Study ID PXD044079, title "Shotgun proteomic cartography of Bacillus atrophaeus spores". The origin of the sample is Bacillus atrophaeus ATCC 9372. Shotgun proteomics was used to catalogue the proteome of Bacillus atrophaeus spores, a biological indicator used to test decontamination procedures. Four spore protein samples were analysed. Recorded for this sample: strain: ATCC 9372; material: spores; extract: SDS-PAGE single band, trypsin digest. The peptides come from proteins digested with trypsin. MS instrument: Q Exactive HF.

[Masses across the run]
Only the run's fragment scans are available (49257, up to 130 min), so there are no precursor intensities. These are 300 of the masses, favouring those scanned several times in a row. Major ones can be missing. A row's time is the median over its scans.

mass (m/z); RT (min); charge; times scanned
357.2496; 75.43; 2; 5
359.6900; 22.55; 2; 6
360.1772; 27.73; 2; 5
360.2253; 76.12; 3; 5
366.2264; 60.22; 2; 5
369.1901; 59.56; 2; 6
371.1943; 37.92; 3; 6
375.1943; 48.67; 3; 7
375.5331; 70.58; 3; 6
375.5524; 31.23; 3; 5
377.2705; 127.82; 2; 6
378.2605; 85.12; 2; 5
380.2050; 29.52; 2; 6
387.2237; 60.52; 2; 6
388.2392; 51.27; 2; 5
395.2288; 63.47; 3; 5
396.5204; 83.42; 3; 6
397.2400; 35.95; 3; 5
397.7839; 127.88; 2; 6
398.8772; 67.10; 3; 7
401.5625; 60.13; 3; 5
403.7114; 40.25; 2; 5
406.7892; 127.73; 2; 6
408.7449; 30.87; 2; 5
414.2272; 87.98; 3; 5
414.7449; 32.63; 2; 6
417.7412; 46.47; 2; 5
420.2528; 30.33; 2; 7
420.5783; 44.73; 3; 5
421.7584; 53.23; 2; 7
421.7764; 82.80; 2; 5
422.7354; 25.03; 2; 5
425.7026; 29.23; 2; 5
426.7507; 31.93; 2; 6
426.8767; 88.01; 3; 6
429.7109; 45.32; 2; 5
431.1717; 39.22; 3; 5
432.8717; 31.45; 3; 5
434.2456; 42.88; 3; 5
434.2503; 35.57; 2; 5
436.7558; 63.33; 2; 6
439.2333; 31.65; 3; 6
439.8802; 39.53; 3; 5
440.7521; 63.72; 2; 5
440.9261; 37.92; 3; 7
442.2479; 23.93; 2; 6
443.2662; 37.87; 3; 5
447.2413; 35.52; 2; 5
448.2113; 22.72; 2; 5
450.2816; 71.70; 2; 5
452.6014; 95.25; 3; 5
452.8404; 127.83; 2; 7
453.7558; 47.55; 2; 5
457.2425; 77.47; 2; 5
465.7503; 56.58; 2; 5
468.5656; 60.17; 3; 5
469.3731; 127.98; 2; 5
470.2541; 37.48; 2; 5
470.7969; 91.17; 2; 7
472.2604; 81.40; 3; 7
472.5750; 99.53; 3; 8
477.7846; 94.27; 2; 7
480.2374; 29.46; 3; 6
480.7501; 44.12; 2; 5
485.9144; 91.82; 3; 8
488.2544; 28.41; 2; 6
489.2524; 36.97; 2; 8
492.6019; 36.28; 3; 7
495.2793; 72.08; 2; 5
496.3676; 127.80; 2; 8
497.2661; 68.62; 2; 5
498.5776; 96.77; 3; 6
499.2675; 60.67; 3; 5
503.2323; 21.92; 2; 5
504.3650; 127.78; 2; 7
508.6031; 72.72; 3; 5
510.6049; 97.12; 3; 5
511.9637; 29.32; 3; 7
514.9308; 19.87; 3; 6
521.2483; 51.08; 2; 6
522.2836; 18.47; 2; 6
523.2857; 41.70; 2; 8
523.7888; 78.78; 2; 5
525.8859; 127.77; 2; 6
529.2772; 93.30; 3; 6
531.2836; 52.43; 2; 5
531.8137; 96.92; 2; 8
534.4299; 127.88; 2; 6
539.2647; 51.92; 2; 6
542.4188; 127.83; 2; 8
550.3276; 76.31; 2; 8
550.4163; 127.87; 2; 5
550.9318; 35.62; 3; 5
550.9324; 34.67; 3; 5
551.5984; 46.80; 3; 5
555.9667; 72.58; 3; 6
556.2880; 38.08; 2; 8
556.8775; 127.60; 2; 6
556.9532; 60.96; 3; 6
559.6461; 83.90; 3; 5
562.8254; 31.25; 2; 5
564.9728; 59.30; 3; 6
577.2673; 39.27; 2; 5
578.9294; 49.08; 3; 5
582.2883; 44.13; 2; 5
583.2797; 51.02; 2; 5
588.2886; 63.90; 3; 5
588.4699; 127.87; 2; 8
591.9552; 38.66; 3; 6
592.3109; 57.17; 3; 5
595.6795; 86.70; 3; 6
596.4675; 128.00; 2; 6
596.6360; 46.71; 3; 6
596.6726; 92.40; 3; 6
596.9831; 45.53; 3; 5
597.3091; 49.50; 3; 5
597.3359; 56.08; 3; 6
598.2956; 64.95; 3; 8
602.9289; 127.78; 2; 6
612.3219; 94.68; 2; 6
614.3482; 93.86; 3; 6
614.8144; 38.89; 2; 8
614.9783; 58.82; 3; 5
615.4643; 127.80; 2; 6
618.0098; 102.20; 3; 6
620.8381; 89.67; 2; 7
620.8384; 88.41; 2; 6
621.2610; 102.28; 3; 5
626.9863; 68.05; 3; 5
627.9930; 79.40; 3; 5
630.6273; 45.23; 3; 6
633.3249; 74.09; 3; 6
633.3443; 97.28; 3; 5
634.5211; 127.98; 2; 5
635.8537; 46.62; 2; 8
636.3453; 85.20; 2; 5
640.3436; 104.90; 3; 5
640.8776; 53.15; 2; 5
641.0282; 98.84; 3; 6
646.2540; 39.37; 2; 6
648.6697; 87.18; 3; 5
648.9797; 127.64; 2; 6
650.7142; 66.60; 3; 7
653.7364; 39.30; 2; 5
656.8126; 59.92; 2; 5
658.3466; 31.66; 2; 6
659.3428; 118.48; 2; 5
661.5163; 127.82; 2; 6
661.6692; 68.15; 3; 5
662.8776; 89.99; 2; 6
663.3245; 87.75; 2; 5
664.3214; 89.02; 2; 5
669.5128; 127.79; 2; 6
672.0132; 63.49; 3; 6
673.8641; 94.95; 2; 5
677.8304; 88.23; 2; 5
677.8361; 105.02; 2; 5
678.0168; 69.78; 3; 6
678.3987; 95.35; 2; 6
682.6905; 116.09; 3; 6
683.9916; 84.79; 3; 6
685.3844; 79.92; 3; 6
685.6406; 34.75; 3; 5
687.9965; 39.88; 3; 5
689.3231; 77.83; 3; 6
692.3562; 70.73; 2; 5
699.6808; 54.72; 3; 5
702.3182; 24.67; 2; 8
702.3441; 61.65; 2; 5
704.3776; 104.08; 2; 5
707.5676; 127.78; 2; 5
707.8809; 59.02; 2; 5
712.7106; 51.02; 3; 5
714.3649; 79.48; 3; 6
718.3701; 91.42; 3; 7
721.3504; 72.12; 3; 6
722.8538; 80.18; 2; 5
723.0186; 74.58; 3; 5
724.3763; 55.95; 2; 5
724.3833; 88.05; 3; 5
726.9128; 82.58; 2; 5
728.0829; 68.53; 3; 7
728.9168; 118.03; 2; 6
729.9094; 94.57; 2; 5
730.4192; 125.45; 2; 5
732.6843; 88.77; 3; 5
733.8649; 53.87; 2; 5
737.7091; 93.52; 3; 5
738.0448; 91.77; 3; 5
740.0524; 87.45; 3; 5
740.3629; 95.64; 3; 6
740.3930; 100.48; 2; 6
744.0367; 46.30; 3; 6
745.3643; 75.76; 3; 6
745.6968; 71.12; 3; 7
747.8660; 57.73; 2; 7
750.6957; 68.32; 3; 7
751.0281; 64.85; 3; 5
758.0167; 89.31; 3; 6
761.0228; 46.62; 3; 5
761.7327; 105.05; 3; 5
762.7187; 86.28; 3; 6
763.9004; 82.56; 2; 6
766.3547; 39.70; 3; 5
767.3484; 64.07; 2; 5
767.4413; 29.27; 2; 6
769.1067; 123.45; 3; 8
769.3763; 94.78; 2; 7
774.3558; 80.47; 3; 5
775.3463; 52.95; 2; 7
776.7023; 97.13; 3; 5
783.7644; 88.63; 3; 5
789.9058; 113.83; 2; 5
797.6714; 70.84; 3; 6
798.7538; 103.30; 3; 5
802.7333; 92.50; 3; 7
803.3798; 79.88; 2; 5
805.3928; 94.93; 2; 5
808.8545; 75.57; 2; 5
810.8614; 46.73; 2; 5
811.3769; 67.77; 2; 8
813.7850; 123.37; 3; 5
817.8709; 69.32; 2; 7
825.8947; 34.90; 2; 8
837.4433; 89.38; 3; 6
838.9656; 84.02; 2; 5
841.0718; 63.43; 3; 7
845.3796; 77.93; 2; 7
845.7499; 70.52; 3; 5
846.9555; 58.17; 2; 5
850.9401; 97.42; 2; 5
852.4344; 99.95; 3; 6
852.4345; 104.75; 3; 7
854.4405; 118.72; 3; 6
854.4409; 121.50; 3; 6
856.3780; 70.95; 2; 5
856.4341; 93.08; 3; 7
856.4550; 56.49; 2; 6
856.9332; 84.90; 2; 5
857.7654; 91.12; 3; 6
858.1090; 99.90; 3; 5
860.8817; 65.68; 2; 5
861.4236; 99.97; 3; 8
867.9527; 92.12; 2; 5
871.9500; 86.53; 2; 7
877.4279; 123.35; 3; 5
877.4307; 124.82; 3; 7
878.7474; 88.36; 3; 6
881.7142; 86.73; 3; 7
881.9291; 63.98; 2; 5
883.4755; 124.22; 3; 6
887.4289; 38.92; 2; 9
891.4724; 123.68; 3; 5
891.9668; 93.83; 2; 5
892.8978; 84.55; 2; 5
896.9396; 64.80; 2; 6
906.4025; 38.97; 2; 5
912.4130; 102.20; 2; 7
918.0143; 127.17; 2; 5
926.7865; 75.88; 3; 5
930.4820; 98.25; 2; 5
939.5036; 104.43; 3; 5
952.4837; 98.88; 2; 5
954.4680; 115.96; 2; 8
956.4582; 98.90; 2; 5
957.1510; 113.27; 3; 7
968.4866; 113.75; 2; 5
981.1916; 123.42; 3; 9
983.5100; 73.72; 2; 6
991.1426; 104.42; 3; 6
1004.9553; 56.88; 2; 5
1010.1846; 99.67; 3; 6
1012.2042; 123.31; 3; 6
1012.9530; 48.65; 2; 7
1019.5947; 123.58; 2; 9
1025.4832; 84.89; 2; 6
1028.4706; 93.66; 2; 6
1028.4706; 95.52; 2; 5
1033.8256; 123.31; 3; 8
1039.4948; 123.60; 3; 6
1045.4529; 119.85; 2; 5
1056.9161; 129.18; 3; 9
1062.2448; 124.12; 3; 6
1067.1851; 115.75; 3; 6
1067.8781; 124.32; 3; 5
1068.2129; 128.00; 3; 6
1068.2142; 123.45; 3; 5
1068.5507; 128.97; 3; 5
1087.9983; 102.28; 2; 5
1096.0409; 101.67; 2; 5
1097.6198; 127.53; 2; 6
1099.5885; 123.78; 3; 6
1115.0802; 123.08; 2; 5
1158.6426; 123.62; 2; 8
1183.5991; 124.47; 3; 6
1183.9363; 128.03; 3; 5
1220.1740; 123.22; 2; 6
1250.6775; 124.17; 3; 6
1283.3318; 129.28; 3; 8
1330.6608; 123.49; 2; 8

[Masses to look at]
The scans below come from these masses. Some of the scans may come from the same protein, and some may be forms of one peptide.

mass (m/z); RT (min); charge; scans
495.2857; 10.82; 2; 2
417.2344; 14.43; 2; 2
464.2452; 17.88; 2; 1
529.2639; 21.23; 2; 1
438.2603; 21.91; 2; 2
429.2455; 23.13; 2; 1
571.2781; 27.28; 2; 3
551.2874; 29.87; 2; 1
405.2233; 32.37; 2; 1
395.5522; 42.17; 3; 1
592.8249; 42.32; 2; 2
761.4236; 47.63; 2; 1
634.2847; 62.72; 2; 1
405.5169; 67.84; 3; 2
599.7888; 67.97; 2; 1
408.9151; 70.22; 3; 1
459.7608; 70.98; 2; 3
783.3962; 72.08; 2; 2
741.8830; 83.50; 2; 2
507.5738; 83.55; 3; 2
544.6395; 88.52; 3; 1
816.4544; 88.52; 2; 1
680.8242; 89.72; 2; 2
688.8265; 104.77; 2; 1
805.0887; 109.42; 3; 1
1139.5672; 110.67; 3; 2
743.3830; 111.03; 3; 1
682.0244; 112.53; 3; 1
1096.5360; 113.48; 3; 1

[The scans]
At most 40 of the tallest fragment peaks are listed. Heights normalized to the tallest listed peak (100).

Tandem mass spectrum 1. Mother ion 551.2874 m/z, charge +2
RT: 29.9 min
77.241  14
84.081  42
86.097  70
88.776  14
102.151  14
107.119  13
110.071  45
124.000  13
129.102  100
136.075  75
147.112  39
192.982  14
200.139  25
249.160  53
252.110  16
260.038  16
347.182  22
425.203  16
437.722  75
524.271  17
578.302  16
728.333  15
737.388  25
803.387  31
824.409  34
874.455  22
Candidates:
1. NLHNVVYDK	secure
Peak identities: 84.081 (imm K-NH3) | 86.097 (imm L/I) | 110.071 (imm H) | 129.102 (y1-H2O) | 136.075 (imm Y) | 147.112 (y1) | 200.139 (a2) | 252.110 (int. HN) | 347.182 (b3-H2O) | 425.203 (y3) | 437.722 (y7(2+)) | 524.271 (y4) | 578.302 (b5) | 737.388 (y6) | 874.455 (y7)

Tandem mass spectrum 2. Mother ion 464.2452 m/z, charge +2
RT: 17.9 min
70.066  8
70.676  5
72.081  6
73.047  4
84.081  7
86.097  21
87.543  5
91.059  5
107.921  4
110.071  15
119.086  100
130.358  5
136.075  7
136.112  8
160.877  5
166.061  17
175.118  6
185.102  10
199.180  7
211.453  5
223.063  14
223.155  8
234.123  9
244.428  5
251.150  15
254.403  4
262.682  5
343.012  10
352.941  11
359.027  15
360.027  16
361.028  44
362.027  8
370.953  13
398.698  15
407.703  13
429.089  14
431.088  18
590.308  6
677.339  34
Candidates:
1. IHSGMVAGR	secure
Peak identities: 72.081 (imm V) | 86.097 (imm L/I) | 110.071 (imm H) | 175.118 (y1) | 223.155 (a2) | 251.150 (b2) | 398.698 (y8-H2O(2+)) | 407.703 (y8(2+)) | 590.308 (y6) | 677.339 (y7)

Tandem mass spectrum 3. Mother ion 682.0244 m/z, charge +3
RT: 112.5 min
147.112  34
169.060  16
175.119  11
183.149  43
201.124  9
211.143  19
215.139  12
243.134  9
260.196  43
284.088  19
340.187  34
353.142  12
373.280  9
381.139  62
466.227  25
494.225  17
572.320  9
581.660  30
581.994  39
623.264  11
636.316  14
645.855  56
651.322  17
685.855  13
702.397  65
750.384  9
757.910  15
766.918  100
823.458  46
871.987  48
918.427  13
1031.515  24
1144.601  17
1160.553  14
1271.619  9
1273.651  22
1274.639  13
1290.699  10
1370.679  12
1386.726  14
Candidates:
1. EGDPLEIFVDRDGEVILK	secure
Peak identities: 147.112 (y1) | 169.060 (b2-H2O) | 183.149 (int. PL-CO) | 211.143 (int. PL) | 215.139 (int. LE-CO) | 243.134 (int. LE) | 260.196 (y2) | 284.088 (b3-H2O) | 340.187 (int. PLE) | 373.280 (y3) | 381.139 (b4-H2O) | 494.225 (b5-H2O) | 572.320 (y10(2+)) | 581.660 (y15(3+)) | 581.994 (y15(3+)+i) | 623.264 (b6-H2O) | 636.316 (b11(2+)) | 645.855 (y11(2+)) | 702.397 (y12(2+)) | 757.910 (y13-H2O(2+)) | 766.918 (y13(2+)) | 823.458 (y14(2+)) | 871.987 (y15(2+)) | 1271.619 (b11) | 1290.699 (y11)

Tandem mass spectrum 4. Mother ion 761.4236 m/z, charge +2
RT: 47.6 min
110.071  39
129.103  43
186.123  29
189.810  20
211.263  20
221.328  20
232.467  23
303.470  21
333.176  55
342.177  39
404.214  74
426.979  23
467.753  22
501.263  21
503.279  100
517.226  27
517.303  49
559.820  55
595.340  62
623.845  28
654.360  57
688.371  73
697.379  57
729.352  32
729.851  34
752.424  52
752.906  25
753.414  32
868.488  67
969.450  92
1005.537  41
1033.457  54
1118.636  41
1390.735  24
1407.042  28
Candidates:
1. LREEGAIVHLAGEK	secure
Peak identities: 110.071 (imm H) | 129.103 (y1-H2O) | 333.176 (y3) | 404.214 (y4) | 503.279 (b9(2+)) | 517.303 (y5) | 559.820 (b10(2+)) | 595.340 (b11(2+)) | 623.845 (b12(2+)) | 654.360 (y6) | 688.371 (b13(2+)) | 752.424 (precursor-H2O(2+)) | 752.906 (precursor-NH3(2+)) | 753.414 (precursor-NH3(2+)+i) | 868.488 (b8) | 1005.537 (b9) | 1118.636 (b10) | 1390.735 (y13-H2O)

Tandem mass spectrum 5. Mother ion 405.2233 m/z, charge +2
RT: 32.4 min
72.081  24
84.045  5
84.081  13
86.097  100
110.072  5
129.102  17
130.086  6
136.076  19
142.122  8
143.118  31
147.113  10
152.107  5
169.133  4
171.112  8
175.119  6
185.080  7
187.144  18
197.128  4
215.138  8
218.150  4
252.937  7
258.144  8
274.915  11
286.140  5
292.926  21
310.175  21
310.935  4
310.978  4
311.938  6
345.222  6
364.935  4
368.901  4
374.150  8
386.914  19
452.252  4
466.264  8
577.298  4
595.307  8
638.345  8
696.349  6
Candidates:
1. LTEGVYK	secure
Peak identities: 72.081 (imm V) | 84.045 (imm E-H2O) | 84.081 (imm K-NH3) | 86.097 (imm L/I) | 129.102 (y1-H2O) | 130.086 (y1-NH3) | 136.076 (imm Y) | 147.113 (y1) | 187.144 (a2) | 197.128 (b2-H2O) | 215.138 (b2) | 286.140 (int. EGV) | 310.175 (y2) | 466.264 (y4) | 577.298 (y5-H2O) | 595.307 (y5) | 696.349 (y6)

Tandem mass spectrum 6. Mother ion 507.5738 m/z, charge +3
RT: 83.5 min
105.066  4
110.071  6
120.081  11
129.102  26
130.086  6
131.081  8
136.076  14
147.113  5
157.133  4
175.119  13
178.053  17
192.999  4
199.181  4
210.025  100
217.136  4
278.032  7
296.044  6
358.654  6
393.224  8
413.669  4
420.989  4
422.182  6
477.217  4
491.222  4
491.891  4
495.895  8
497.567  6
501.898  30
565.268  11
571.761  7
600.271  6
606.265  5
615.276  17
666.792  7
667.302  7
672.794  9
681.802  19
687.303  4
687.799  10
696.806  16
Candidates:
1. KYSPISELGDFAR, carrying a calcium ion in place of two protons (+37.947 Da) at an undetermined site	probable
Peak identities: 120.081 (imm F) | 136.076 (imm Y) | 175.119 (y1) | 393.224 (y3) | 413.669 (b7-NH3(2+)) | 422.182 (b7(2+)) | 491.222 (y4-NH3) | 501.898 (precursor-NH3(3+)) | 565.268 (y5) | 571.761 (y10(2+)) | 606.265 (y11-H2O(2+)) | 615.276 (y11(2+)) | 687.799 (y12-H2O(2+)) | 696.806 (y12(2+))

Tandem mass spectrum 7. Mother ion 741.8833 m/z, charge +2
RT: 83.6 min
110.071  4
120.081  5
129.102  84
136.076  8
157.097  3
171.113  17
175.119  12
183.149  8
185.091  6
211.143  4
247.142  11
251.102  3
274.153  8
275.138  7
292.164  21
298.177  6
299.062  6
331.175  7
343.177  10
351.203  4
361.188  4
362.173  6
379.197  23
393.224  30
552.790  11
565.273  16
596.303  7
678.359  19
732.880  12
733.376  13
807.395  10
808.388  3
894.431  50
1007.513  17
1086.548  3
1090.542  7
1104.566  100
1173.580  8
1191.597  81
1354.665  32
Against scan 6, this peptide measures about 37.95 Da lighter. Shared peaks include scan 6's y1, y3 and y5. Moved by the same mass, divided by the ion's charge: that scan's y10(2+) to 552.790, y11(2+) to 596.303.
Candidates:
1. KYSPISELGDFAR	secure
Peak identities: 120.081 (imm F) | 136.076 (imm Y) | 157.097 (int. SP-CO) | 171.113 (int. LG) | 175.119 (y1) | 183.149 (int. PI-CO) | 185.091 (int. SP) | 211.143 (int. PI) | 251.102 (int. YS) | 274.153 (b2-H2O) | 275.138 (b2-NH3) | 292.164 (b2) | 298.177 (int. SPI) | 351.203 (a3) | 361.188 (b3-H2O) | 362.173 (b3-NH3) | 379.197 (b3) | 393.224 (y3) | 552.790 (y10(2+)) | 565.273 (y5) | 596.303 (y11(2+)) | 678.359 (y6) | 732.880 (precursor-H2O(2+)) | 733.376 (precursor-NH3(2+)) | 807.395 (y7) | 894.431 (y8) | 1007.513 (y9) | 1086.548 (y10-H2O) | 1090.542 (b10) | 1104.566 (y10) | 1173.580 (y11-H2O) | 1191.597 (y11) | 1354.665 (y12)

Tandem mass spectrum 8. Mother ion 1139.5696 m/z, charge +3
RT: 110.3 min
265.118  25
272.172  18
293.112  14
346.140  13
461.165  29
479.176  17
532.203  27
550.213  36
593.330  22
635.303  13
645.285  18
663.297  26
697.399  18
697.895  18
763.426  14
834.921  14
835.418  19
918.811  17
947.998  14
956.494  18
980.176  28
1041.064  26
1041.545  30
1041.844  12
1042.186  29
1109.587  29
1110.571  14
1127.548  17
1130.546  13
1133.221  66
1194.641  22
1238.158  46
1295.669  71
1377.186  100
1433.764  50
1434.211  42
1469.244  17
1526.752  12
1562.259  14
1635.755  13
Candidates:
1. EYADALYDSLGHSVLIC[+57.0215]DRDVFIAVSGSSKK via the M+1 peak	secure
Peak identities: 265.118 (a2) | 293.112 (b2) | 346.140 (b3-H2O) | 461.165 (b4-H2O) | 479.176 (b4) | 532.203 (b5-H2O) | 550.213 (b5) | 593.330 (y6) | 635.303 (a6) | 645.285 (b6-H2O) | 663.297 (b6) | 697.399 (y13(2+)) | 697.895 (y13(2+)+i) | 763.426 (y8) | 834.921 (y15(2+)) | 835.418 (y15(2+)+i) | 947.998 (y17(2+)) | 1041.064 (y19(2+)) | 1109.587 (y20(2+)) | 1133.221 (precursor-H2O(3+)) | 1194.641 (y22(2+)) | 1238.158 (y23(2+)) | 1295.669 (y24(2+)) | 1377.186 (y25(2+)) | 1433.764 (y26(2+)) | 1469.244 (y27(2+)) | 1526.752 (y28(2+)) | 1562.259 (b29-H2O(2+))

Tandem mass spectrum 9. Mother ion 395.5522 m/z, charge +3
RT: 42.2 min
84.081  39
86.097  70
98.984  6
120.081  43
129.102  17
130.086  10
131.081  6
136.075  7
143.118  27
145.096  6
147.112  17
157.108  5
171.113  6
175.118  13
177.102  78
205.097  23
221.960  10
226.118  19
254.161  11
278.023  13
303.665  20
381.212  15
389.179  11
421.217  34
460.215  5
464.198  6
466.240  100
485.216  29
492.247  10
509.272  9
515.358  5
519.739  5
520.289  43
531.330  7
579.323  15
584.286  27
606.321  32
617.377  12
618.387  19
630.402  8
Candidates:
1. RPPDLPQYAK	secure
Peak identities: 84.081 (imm K-NH3) | 86.097 (imm L/I) | 129.102 (y1-H2O) | 130.086 (y1-NH3) | 136.075 (imm Y) | 147.112 (y1) | 254.161 (b2) | 303.665 (y5(2+)) | 381.212 (y3) | 389.179 (int. PQY) | 460.215 (int. PQYA) | 466.240 (b4) | 492.247 (y4-NH3) | 509.272 (y4) | 579.323 (b5) | 606.321 (y5)

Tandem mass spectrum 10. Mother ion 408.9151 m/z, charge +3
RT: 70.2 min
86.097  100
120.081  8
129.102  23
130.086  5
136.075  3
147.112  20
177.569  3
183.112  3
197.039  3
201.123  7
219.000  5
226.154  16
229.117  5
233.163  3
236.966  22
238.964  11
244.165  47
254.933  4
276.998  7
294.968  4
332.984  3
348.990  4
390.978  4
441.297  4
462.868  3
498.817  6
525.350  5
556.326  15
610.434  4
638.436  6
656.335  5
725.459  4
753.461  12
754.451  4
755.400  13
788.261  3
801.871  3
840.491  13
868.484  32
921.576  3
Candidates:
1. IDDLGRVVIPK	secure
Peak identities: 86.097 (imm L/I) | 129.102 (y1-H2O) | 130.086 (y1-NH3) | 147.112 (y1) | 201.123 (a2) | 226.154 (y2-H2O) | 229.117 (b2) | 244.165 (y2) | 441.297 (y8(2+)) | 498.817 (y9(2+)) | 556.326 (y10(2+)) | 840.491 (a8) | 868.484 (b8)

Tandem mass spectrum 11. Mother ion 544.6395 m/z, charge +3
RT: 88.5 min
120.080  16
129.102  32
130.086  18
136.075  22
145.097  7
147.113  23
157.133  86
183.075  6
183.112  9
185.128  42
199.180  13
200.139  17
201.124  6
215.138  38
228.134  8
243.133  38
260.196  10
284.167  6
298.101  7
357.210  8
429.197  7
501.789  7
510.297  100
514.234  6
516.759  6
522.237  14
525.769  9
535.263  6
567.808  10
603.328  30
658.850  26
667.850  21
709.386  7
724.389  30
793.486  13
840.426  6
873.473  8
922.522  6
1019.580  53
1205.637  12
Candidates:
1. ALLEADPEYRLTLK	secure
Peak identities: 129.102 (y1-H2O) | 130.086 (y1-NH3) | 136.075 (imm Y) | 147.113 (y1) | 157.133 (a2) | 185.128 (b2) | 215.138 (int. LT) | 243.133 (int. LE) | 260.196 (y2) | 429.197 (int. LEAD) | 501.789 (y8-NH3(2+)) | 510.297 (y8(2+)) | 567.808 (y9(2+)) | 603.328 (y10(2+)) | 658.850 (y11-H2O(2+)) | 667.850 (y11(2+)) | 724.389 (y12(2+)) | 793.486 (y6) | 922.522 (y7) | 1019.580 (y8) | 1205.637 (y10)

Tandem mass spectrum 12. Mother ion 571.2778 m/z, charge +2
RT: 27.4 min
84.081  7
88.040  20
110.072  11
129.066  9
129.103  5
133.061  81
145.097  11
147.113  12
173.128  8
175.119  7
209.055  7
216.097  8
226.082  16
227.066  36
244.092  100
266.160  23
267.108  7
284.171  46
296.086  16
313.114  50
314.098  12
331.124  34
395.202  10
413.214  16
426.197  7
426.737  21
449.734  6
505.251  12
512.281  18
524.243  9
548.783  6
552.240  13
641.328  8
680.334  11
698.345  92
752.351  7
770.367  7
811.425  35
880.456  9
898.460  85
Candidates:
1. DQSLGEVEHK	secure
Peak identities: 84.081 (imm K-NH3) | 88.040 (a1) | 110.072 (imm H) | 129.103 (y1-H2O) | 147.113 (y1) | 216.097 (a2) | 226.082 (b2-H2O) | 227.066 (b2-NH3) | 244.092 (b2) | 266.160 (y2-H2O) | 267.108 (int. EH) | 284.171 (y2) | 313.114 (b3-H2O) | 314.098 (b3-NH3) | 331.124 (b3) | 395.202 (y3-H2O) | 413.214 (y3) | 426.197 (b4-H2O) | 449.734 (y8(2+)) | 505.251 (y9-NH3(2+)) | 512.281 (y4) | 641.328 (y5) | 680.334 (y6-H2O) | 698.345 (y6) | 811.425 (y7) | 880.456 (y8-H2O) | 898.460 (y8)

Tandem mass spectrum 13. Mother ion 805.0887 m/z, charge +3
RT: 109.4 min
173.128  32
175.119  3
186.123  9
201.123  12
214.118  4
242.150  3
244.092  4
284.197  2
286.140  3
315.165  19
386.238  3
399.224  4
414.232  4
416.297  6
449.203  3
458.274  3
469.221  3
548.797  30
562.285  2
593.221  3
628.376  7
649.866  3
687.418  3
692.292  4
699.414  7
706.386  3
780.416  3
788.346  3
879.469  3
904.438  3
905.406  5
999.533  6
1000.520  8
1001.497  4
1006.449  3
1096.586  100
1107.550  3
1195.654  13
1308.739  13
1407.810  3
Candidates:
1. SINVNEYDAVLVPGGWAPDKLR	secure
Peak identities: 173.128 (a2) | 175.119 (y1) | 186.123 (int. NV-CO) | 201.123 (b2) | 214.118 (int. NV) | 244.092 (int. NE) | 284.197 (int. AVL) | 286.140 (int. DAV) | 315.165 (b3) | 386.238 (a4) | 399.224 (int. DAVL) | 414.232 (b4) | 416.297 (y3) | 449.203 (int. YDAV) | 469.221 (int. PGGWA) | 548.797 (y10(2+)) | 628.376 (y5) | 699.414 (y6) | 999.533 (y9) | 1000.520 (y18(2+)) | 1006.449 (b9) | 1096.586 (y10) | 1195.654 (y11) | 1308.739 (y12) | 1407.810 (y13)

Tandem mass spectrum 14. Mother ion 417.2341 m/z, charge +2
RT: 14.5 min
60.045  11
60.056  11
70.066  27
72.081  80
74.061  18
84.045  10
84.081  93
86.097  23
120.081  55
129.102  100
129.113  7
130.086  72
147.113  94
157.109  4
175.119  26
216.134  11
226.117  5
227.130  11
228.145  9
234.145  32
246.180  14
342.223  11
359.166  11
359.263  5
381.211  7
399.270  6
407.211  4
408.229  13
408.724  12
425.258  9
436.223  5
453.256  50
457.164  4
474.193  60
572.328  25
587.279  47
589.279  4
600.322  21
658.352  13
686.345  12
Candidates:
1. RAPQFSK	secure
Peak identities: 60.045 (imm S) | 70.066 (imm P) | 84.045 (imm Q-NH3) | 84.081 (imm K-NH3) | 120.081 (imm F) | 129.102 (y1-H2O) | 129.113 (a1) | 130.086 (y1-NH3) | 147.113 (y1) | 216.134 (y2-H2O) | 226.117 (int. PQ) | 227.130 (b4(2+)) | 228.145 (b2) | 234.145 (y2) | 381.211 (y3) | 408.229 (precursor-H2O(2+)) | 408.724 (precursor-NH3(2+)) | 425.258 (a4) | 436.223 (b4-NH3) | 453.256 (b4) | 572.328 (a5) | 600.322 (b5)

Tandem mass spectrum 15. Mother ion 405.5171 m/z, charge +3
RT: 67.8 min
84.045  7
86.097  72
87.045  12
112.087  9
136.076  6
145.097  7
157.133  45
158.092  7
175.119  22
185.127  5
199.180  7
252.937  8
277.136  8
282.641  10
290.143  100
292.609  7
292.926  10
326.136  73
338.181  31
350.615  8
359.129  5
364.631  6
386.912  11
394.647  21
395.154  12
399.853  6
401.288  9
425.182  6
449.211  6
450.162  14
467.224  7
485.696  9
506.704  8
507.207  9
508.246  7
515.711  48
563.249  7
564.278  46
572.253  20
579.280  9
Compared with scan 11, the neutral mass is about 417.37 Da lighter. Recurring here: scan 11's b2. Moved by the same mass, divided by the ion's charge: scan 11's y9(2+) to 359.129 (y5(2+) here), y10(2+) to 394.647 (y6(2+) here), y12(2+) to 515.711 (y8(2+) here).
Candidates:
1. ALLEADPEYR plus a calcium ion in place of two protons (+37.947 Da), site not determined	probable
Peak identities: 84.045 (imm E-H2O) | 86.097 (imm L/I) | 112.087 (imm R-NH3) | 136.076 (imm Y) | 157.133 (a2) | 158.092 (y1-NH3) | 175.119 (y1) | 185.127 (b2) | 282.641 (y4(2+)) | 338.181 (y2) | 350.615 (y5-NH3(2+)) | 359.129 (y5(2+)) | 394.647 (y6(2+)) | 449.211 (y3-H2O) | 450.162 (y7-H2O(2+)) | 467.224 (y3) | 506.704 (y8-H2O(2+)) | 507.207 (y8-H2O(2+)+i) | 515.711 (y8(2+)) | 563.249 (y9-H2O(2+)) | 564.278 (y4) | 572.253 (y9(2+))

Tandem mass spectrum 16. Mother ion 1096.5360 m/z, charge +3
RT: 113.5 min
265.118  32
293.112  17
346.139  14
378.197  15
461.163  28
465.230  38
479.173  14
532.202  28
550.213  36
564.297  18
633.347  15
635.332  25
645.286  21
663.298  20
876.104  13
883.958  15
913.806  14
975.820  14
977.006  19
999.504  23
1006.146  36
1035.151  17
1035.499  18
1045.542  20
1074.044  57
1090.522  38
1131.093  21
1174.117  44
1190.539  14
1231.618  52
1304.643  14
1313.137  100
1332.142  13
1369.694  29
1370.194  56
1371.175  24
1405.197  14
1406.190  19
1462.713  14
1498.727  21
Candidates:
1. EYADALYDSLGHSVLIC[+57.0215]DRDVFIAVSGSSK	secure
Peak identities: 265.118 (a2) | 293.112 (b2) | 346.139 (b3-H2O) | 378.197 (y4) | 461.163 (b4-H2O) | 465.230 (y5) | 479.173 (b4) | 532.202 (b5-H2O) | 550.213 (b5) | 564.297 (y6) | 633.347 (y12(2+)) | 635.332 (y7) | 645.286 (b6-H2O) | 663.298 (b6) | 883.958 (y16(2+)) | 977.006 (y18(2+)) | 1045.542 (y19(2+)) | 1074.044 (y20(2+)) | 1090.522 (precursor-H2O(3+)) | 1174.117 (y22(2+)) | 1231.618 (y23(2+)) | 1304.643 (y24-NH3(2+)) | 1313.137 (y24(2+)) | 1369.694 (y25(2+)) | 1370.194 (y25(2+)+i) | 1405.197 (y26(2+)) | 1462.713 (y27(2+))

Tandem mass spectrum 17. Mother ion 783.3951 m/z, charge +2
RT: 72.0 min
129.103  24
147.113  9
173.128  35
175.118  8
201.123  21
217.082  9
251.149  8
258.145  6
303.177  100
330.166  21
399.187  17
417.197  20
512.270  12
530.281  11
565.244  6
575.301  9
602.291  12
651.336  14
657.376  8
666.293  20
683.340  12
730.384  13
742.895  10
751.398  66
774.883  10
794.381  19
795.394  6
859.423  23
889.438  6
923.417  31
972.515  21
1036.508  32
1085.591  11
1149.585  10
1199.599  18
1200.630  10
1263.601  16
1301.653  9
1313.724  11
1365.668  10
Candidates:
1. SISELLEKTM[+15.9949]DQR	secure
Peak identities: 173.128 (a2) | 175.118 (y1) | 201.123 (b2) | 217.082 (int. SE) | 258.145 (int. EK) | 303.177 (y2) | 330.166 (int. ISE) | 399.187 (b4-H2O) | 417.197 (b4) | 512.270 (b5-H2O) | 530.281 (b5) | 565.244 (y4) | 575.301 (y9(2+)) | 602.291 (y5-CH4SO) | 651.336 (y11-CH4SO(2+)) | 666.293 (y5) | 683.340 (y11(2+)) | 730.384 (y6-CH4SO) | 751.398 (precursor-CH4SO(2+)) | 774.883 (precursor-NH3(2+)) | 794.381 (y6) | 859.423 (y7-CH4SO) | 923.417 (y7) | 972.515 (y8-CH4SO) | 1036.508 (y8) | 1085.591 (y9-CH4SO) | 1149.585 (y9) | 1263.601 (b11) | 1365.668 (y11)

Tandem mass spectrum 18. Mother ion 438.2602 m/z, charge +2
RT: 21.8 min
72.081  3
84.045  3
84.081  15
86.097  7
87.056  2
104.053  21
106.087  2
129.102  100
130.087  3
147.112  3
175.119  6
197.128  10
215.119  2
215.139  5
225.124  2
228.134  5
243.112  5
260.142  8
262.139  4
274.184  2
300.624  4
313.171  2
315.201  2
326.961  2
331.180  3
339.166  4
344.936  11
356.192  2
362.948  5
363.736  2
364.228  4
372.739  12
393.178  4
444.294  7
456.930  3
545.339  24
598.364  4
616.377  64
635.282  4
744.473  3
Candidates:
1. MKATGIVR	secure
Peak identities: 72.081 (imm V) | 84.081 (imm K-NH3) | 86.097 (imm L/I) | 104.053 (imm M) | 175.119 (y1) | 260.142 (b2) | 274.184 (y2) | 313.171 (b3-H2O) | 331.180 (b3) | 363.736 (y7-H2O(2+)) | 364.228 (y7-NH3(2+)) | 372.739 (y7(2+)) | 444.294 (y4) | 545.339 (y5) | 598.364 (y6-H2O) | 616.377 (y6) | 744.473 (y7)

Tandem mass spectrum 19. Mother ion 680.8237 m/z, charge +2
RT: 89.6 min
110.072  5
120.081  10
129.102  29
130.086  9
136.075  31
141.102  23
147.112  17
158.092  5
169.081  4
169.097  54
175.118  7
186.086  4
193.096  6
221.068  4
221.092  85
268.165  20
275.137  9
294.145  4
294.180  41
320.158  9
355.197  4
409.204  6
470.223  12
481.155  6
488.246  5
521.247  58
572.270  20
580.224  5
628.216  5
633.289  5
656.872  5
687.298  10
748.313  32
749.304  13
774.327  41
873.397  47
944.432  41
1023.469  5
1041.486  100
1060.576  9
Candidates:
1. YGVPAVSDYDFK	secure
Peak identities: 120.081 (imm F) | 129.102 (y1-H2O) | 130.086 (y1-NH3) | 136.075 (imm Y) | 141.102 (int. PA-CO) | 147.112 (y1) | 169.097 (int. PA) | 193.096 (a2) | 221.092 (b2) | 268.165 (int. VPA) | 294.180 (y2) | 320.158 (b3) | 355.197 (int. PAVS) | 409.204 (y3) | 470.223 (int. PAVSD) | 481.155 (int. SDYD) | 488.246 (b5) | 521.247 (y9(2+)) | 572.270 (y4) | 633.289 (int. PAVSDY) | 687.298 (y5) | 774.327 (y6) | 873.397 (y7) | 944.432 (y8) | 1023.469 (y9-H2O) | 1041.486 (y9)

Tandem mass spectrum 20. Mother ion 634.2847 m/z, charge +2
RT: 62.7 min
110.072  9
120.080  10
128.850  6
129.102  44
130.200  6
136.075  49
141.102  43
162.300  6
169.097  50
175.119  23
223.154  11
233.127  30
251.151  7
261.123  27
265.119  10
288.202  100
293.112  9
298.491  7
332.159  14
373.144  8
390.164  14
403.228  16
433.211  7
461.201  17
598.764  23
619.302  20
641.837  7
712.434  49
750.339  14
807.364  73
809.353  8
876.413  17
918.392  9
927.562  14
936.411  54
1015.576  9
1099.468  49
Candidates:
1. APYEGMTDDIR	secure
Peak identities: 136.075 (imm Y) | 141.102 (a2) | 169.097 (b2) | 175.119 (y1) | 233.127 (int. PY-CO) | 261.123 (int. PY) | 265.119 (int. YE-CO) | 288.202 (y2) | 293.112 (int. YE) | 332.159 (b3) | 390.164 (int. PYE) | 403.228 (y3) | 461.201 (b4) | 598.764 (y10(2+)) | 619.302 (y5) | 750.339 (y6) | 807.364 (y7) | 918.392 (y8-H2O) | 936.411 (y8) | 1099.468 (y9)

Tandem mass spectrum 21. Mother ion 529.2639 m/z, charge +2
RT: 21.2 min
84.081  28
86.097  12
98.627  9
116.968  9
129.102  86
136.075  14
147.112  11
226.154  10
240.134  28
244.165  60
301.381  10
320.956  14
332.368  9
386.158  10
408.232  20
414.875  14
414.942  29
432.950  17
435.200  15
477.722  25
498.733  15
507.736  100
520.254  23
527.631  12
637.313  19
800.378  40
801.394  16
Candidates:
1. EKYETYPK	secure
Peak identities: 84.081 (imm K-NH3) | 129.102 (y1-H2O) | 136.075 (imm Y) | 147.112 (y1) | 226.154 (y2-H2O) | 240.134 (b2-H2O) | 244.165 (y2) | 520.254 (precursor-H2O(2+)) | 637.313 (y5) | 800.378 (y6)

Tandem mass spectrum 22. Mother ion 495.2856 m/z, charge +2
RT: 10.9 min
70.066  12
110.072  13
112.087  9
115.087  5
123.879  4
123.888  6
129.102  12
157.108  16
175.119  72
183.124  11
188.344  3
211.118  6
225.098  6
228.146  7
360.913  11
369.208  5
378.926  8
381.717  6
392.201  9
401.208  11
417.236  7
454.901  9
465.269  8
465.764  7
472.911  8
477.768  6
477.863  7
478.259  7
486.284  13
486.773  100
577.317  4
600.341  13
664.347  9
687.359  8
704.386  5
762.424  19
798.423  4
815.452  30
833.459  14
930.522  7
Candidates:
1. RAPQFSKR	secure
Peak identities: 70.066 (imm P) | 112.087 (imm R-NH3) | 157.108 (y1-H2O) | 175.119 (y1) | 211.118 (b2-NH3) | 228.146 (b2) | 381.717 (y6(2+)) | 417.236 (y7(2+)) | 486.284 (precursor-H2O(2+)) | 486.773 (precursor-NH3(2+)) | 687.359 (b6) | 762.424 (y6) | 798.423 (b7-NH3) | 815.452 (b7) | 833.459 (y7)

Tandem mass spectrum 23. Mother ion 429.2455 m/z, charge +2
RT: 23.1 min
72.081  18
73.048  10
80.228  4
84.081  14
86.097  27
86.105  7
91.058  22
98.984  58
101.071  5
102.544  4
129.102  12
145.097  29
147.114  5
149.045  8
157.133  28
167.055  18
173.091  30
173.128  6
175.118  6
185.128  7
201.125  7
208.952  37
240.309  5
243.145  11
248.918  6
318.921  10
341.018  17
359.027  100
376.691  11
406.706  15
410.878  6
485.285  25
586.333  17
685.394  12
Candidates:
1. TAVTPVNR	secure
Peak identities: 72.081 (imm V) | 145.097 (a2) | 173.091 (b2) | 175.118 (y1) | 243.145 (y4(2+)) | 485.285 (y4) | 586.333 (y5) | 685.394 (y6)

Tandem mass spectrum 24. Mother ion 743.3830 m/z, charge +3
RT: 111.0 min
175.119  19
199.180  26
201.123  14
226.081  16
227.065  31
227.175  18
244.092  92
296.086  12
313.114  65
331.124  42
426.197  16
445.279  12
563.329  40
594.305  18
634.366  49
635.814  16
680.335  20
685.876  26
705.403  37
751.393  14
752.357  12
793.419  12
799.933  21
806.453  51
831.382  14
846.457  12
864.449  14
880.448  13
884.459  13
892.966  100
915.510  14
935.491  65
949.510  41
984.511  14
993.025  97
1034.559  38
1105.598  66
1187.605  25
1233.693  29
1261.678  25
Relative to scan 12, the neutral mass is about 1086.59 Da heavier. Recurring here: that scan's b2 and b3. Shifted by that mass, divided by the ion's charge: that scan's y1 to 1233.693 (y12 here), y8(2+) to 993.025 (y19(2+) here).
Candidates:
1. DQSLGEVEHKAVETAAGFLAR	secure
Peak identities: 175.119 (y1) | 201.123 (int. SL) | 226.081 (b2-H2O) | 227.065 (b2-NH3) | 244.092 (b2) | 313.114 (b3-H2O) | 331.124 (b3) | 426.197 (b4-H2O) | 563.329 (y5) | 634.366 (y6) | 685.876 (y13(2+)) | 705.403 (y7) | 799.933 (y15(2+)) | 806.453 (y8) | 864.449 (y16(2+)) | 884.459 (y17-NH3(2+)) | 892.966 (y17(2+)) | 935.491 (y9) | 949.510 (y18(2+)) | 984.511 (y19-NH3(2+)) | 993.025 (y19(2+)) | 1034.559 (y10) | 1105.598 (y11) | 1233.693 (y12)

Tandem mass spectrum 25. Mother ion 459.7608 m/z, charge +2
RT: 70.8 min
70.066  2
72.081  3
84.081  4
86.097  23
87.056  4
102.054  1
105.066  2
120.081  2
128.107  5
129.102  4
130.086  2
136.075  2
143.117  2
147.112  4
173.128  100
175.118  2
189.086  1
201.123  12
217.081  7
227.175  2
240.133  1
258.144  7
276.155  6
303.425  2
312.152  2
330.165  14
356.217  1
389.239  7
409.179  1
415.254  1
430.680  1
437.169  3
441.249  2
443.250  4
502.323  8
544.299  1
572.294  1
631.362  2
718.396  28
Against scan 17, this peptide measures about 647.27 Da lighter. The peaks in common include that scan's b2. Shifted by that mass: that scan's y6 to 147.112 (y1 here), y7 to 276.155 (y2 here), y8 to 389.239 (y3 here), y9 to 502.323 (y4 here), y11 to 718.396 (y6 here).
Candidates:
1. SISELLEK	secure
Peak identities: 84.081 (imm K-NH3) | 86.097 (imm L/I) | 102.054 (imm E) | 129.102 (y1-H2O) | 130.086 (y1-NH3) | 147.112 (y1) | 173.128 (a2) | 189.086 (int. SE-CO) | 201.123 (b2) | 217.081 (int. SE) | 227.175 (int. LL) | 258.144 (y2-H2O) | 276.155 (y2) | 312.152 (int. ISE-H2O) | 330.165 (int. ISE) | 356.217 (int. ELL) | 389.239 (y3) | 443.250 (int. ISEL) | 502.323 (y4) | 631.362 (y5) | 718.396 (y6)

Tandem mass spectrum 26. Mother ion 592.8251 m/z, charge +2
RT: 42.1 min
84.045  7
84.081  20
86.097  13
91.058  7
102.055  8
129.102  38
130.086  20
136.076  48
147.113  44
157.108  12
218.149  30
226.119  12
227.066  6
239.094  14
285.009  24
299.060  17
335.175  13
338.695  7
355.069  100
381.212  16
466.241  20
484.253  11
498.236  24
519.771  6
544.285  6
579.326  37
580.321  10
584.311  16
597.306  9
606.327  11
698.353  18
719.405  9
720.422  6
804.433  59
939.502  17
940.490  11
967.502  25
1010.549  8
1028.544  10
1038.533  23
The same neutral mass as scan 9, in a different charge state and at about the same time. Recurring here: scan 9's b4, b5, y1, y3 and y5.
Candidates:
1. RPPDLPQYAK	secure
Peak identities: 84.045 (imm Q-NH3) | 84.081 (imm K-NH3) | 86.097 (imm L/I) | 129.102 (y1-H2O) | 130.086 (y1-NH3) | 136.076 (imm Y) | 147.113 (y1) | 218.149 (y2) | 226.119 (int. PQ) | 338.695 (b6(2+)) | 381.212 (y3) | 466.241 (b4) | 484.253 (b8(2+)) | 519.771 (b9(2+)) | 579.326 (b5) | 584.311 (precursor-NH3(2+)) | 606.327 (y5) | 719.405 (y6) | 804.433 (b7) | 939.502 (a8) | 967.502 (b8) | 1028.544 (y9) | 1038.533 (b9)

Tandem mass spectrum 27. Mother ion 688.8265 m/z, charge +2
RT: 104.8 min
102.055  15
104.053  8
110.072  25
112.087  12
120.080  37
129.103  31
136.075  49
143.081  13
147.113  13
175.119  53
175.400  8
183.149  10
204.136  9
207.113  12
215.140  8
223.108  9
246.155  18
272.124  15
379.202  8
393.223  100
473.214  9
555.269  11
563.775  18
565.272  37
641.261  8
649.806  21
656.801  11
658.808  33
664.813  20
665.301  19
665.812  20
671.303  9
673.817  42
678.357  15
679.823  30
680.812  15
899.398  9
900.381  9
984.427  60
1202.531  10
Relative to scan 7, the neutral mass is about 106.11 Da lighter. The peaks in common include that scan's y1, y3, y5 and y6. Shifted by that mass: that scan's b10 to 984.427 (b9 here).
Candidates:
1. YSPISELGDFAR with a sodium ion in place of a proton (+21.982 Da) (unlocalised)	probable
Peak identities: 112.087 (imm R-NH3) | 120.080 (imm F) | 136.075 (imm Y) | 175.119 (y1) | 223.108 (a2) | 246.155 (y2) | 393.223 (y3) | 555.269 (y10-NH3(2+)) | 563.775 (y10(2+)) | 565.272 (y5) | 678.357 (y6) | 679.823 (precursor-H2O(2+)) | 984.427 (b9) | 1202.531 (b11)

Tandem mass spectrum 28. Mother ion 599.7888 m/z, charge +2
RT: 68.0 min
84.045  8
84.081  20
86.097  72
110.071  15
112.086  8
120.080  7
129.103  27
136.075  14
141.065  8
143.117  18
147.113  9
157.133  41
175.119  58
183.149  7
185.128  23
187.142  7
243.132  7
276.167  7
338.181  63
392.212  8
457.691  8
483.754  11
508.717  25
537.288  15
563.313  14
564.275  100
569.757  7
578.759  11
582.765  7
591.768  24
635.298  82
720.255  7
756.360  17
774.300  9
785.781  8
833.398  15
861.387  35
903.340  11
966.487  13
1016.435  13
Candidates: not identified

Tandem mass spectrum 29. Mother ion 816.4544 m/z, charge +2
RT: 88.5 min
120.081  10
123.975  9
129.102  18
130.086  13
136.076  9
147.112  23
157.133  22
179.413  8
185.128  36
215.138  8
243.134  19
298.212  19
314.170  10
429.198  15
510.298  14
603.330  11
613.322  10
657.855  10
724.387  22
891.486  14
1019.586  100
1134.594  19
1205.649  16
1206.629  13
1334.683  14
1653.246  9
The same neutral mass as scan 11, at another charge and at about the same time. Shared peaks include scan 11's b2, y1, y8, y8(2+), y10, y10(2+) and y12(2+).
Candidates:
1. ALLEADPEYRLTLK	probable
Peak identities: 129.102 (y1-H2O) | 130.086 (y1-NH3) | 136.076 (imm Y) | 147.112 (y1) | 157.133 (a2) | 185.128 (b2) | 215.138 (int. LT) | 243.134 (int. LE) | 298.212 (b3) | 314.170 (int. LEA) | 429.198 (int. LEAD) | 510.298 (y8(2+)) | 603.330 (y10(2+)) | 613.322 (b6) | 724.387 (y12(2+)) | 1019.586 (y8) | 1134.594 (y9) | 1205.649 (y10) | 1334.683 (y11)

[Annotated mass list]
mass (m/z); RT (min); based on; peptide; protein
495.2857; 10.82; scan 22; RAPQFSKR; rpsI
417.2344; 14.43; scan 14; RAPQFSK; rpsI
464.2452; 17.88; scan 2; IHSGMVAGR; PadC (A0ABN3ZHA9)
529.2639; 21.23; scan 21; EKYETYPK; PadC (A0ABN3ZHA9)
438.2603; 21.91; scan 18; MKATGIVR; Transcriptional regulator for sigma-G-dependent genes (A0ABM5M3G8)
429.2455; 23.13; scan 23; TAVTPVNR; Hydrolase (A0ABM5M0S5)
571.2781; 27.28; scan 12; DQSLGEVEHK; Transcriptional regulator for sigma-G-dependent genes (A0ABM5M3G8)
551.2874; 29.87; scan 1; NLHNVVYDK; Hydrolase (A0ABM5M0S5)
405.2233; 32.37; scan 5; LTEGVYK; PadC (A0ABN3ZHA9)
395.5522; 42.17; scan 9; RPPDLPQYAK; DJ-1/PfpI domain-containing protein (A0ABM5M0R4)
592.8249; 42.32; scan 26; RPPDLPQYAK; DJ-1/PfpI domain-containing protein (A0ABM5M0R4)
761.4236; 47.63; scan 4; LREEGAIVHLAGEK; DJ-1/PfpI domain-containing protein (A0ABM5M0R4)
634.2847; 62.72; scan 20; APYEGMTDDIR; PadC (A0ABN3ZHA9)
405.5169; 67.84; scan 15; ALLEADPEYR with a calcium ion in place of two protons (+37.947 Da) (unlocalised); rpsI
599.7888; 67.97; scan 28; unassigned; -
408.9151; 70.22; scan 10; IDDLGRVVIPK; Transcriptional regulator for sigma-G-dependent genes (A0ABM5M3G8)
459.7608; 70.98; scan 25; SISELLEK; Transcriptional regulator for sigma-G-dependent genes (A0ABM5M3G8)
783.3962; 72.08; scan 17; SISELLEKTM[+15.9949]DQR; Transcriptional regulator for sigma-G-dependent genes (A0ABM5M3G8)
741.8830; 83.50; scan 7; KYSPISELGDFAR; Transcriptional regulator for sigma-G-dependent genes (A0ABM5M3G8)
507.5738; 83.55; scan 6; KYSPISELGDFAR with a calcium ion in place of two protons (+37.947 Da) (unlocalised); Transcriptional regulator for sigma-G-dependent genes (A0ABM5M3G8)
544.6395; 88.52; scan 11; ALLEADPEYRLTLK; rpsI
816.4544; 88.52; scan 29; ALLEADPEYRLTLK; rpsI
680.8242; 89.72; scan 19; YGVPAVSDYDFK; DJ-1/PfpI domain-containing protein (A0ABM5M0R4)
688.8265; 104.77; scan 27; YSPISELGDFAR, carrying a sodium ion in place of a proton (+21.982 Da) at an undetermined site; Transcriptional regulator for sigma-G-dependent genes (A0ABM5M3G8)
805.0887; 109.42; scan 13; SINVNEYDAVLVPGGWAPDKLR; DJ-1/PfpI domain-containing protein (A0ABM5M0R4)
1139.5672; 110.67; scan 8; EYADALYDSLGHSVLIC[+57.0215]DRDVFIAVSGSSKK via the M+1 peak; Transcriptional regulator for sigma-G-dependent genes (A0ABM5M3G8)
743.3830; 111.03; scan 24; DQSLGEVEHKAVETAAGFLAR; Transcriptional regulator for sigma-G-dependent genes (A0ABM5M3G8)
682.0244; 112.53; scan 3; EGDPLEIFVDRDGEVILK; Transcriptional regulator for sigma-G-dependent genes (A0ABM5M3G8)
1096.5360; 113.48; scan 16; EYADALYDSLGHSVLIC[+57.0215]DRDVFIAVSGSSK; Transcriptional regulator for sigma-G-dependent genes (A0ABM5M3G8)

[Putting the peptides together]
- Scans 1 and 23: 2 peptides of Hydrolase (BATR1942_13555, A0ABM5M0S5). These scans cover residues 2-9 and 163-171 of its 273 residues.
- Scans 2, 5, 20 and 21: 4 peptides of PadC (BATR1942_13925, A0ABN3ZHA9). These scans cover residues 41-49, 61-67, 122-129 and 155-165 of its 170 residues.
- Scans 3, 6, 7, 8, 10, 12, 16, 17, 18, 24, 25 and 27: 11 peptides of Transcriptional regulator for sigma-G-dependent genes (BATR1942_18890, A0ABM5M3G8). These scans cover residues 1-8, 10-20, 30-91, 97-109 and 154-174 of its 178 residues.
- Scans 4, 9, 13, 19 and 26: 4 peptides of DJ-1/PfpI domain-containing protein (BATR1942_13410, A0ABM5M0R4). These scans cover residues 28-41, 50-83 and 156-165 of its 174 residues.
- Scans 11, 14, 15, 22 and 29: 4 peptides of Small ribosomal subunit protein uS9 (rpsI, A0ABM5M3Q0). These scans cover residues 86-99 and 123-130 of its 130 residues.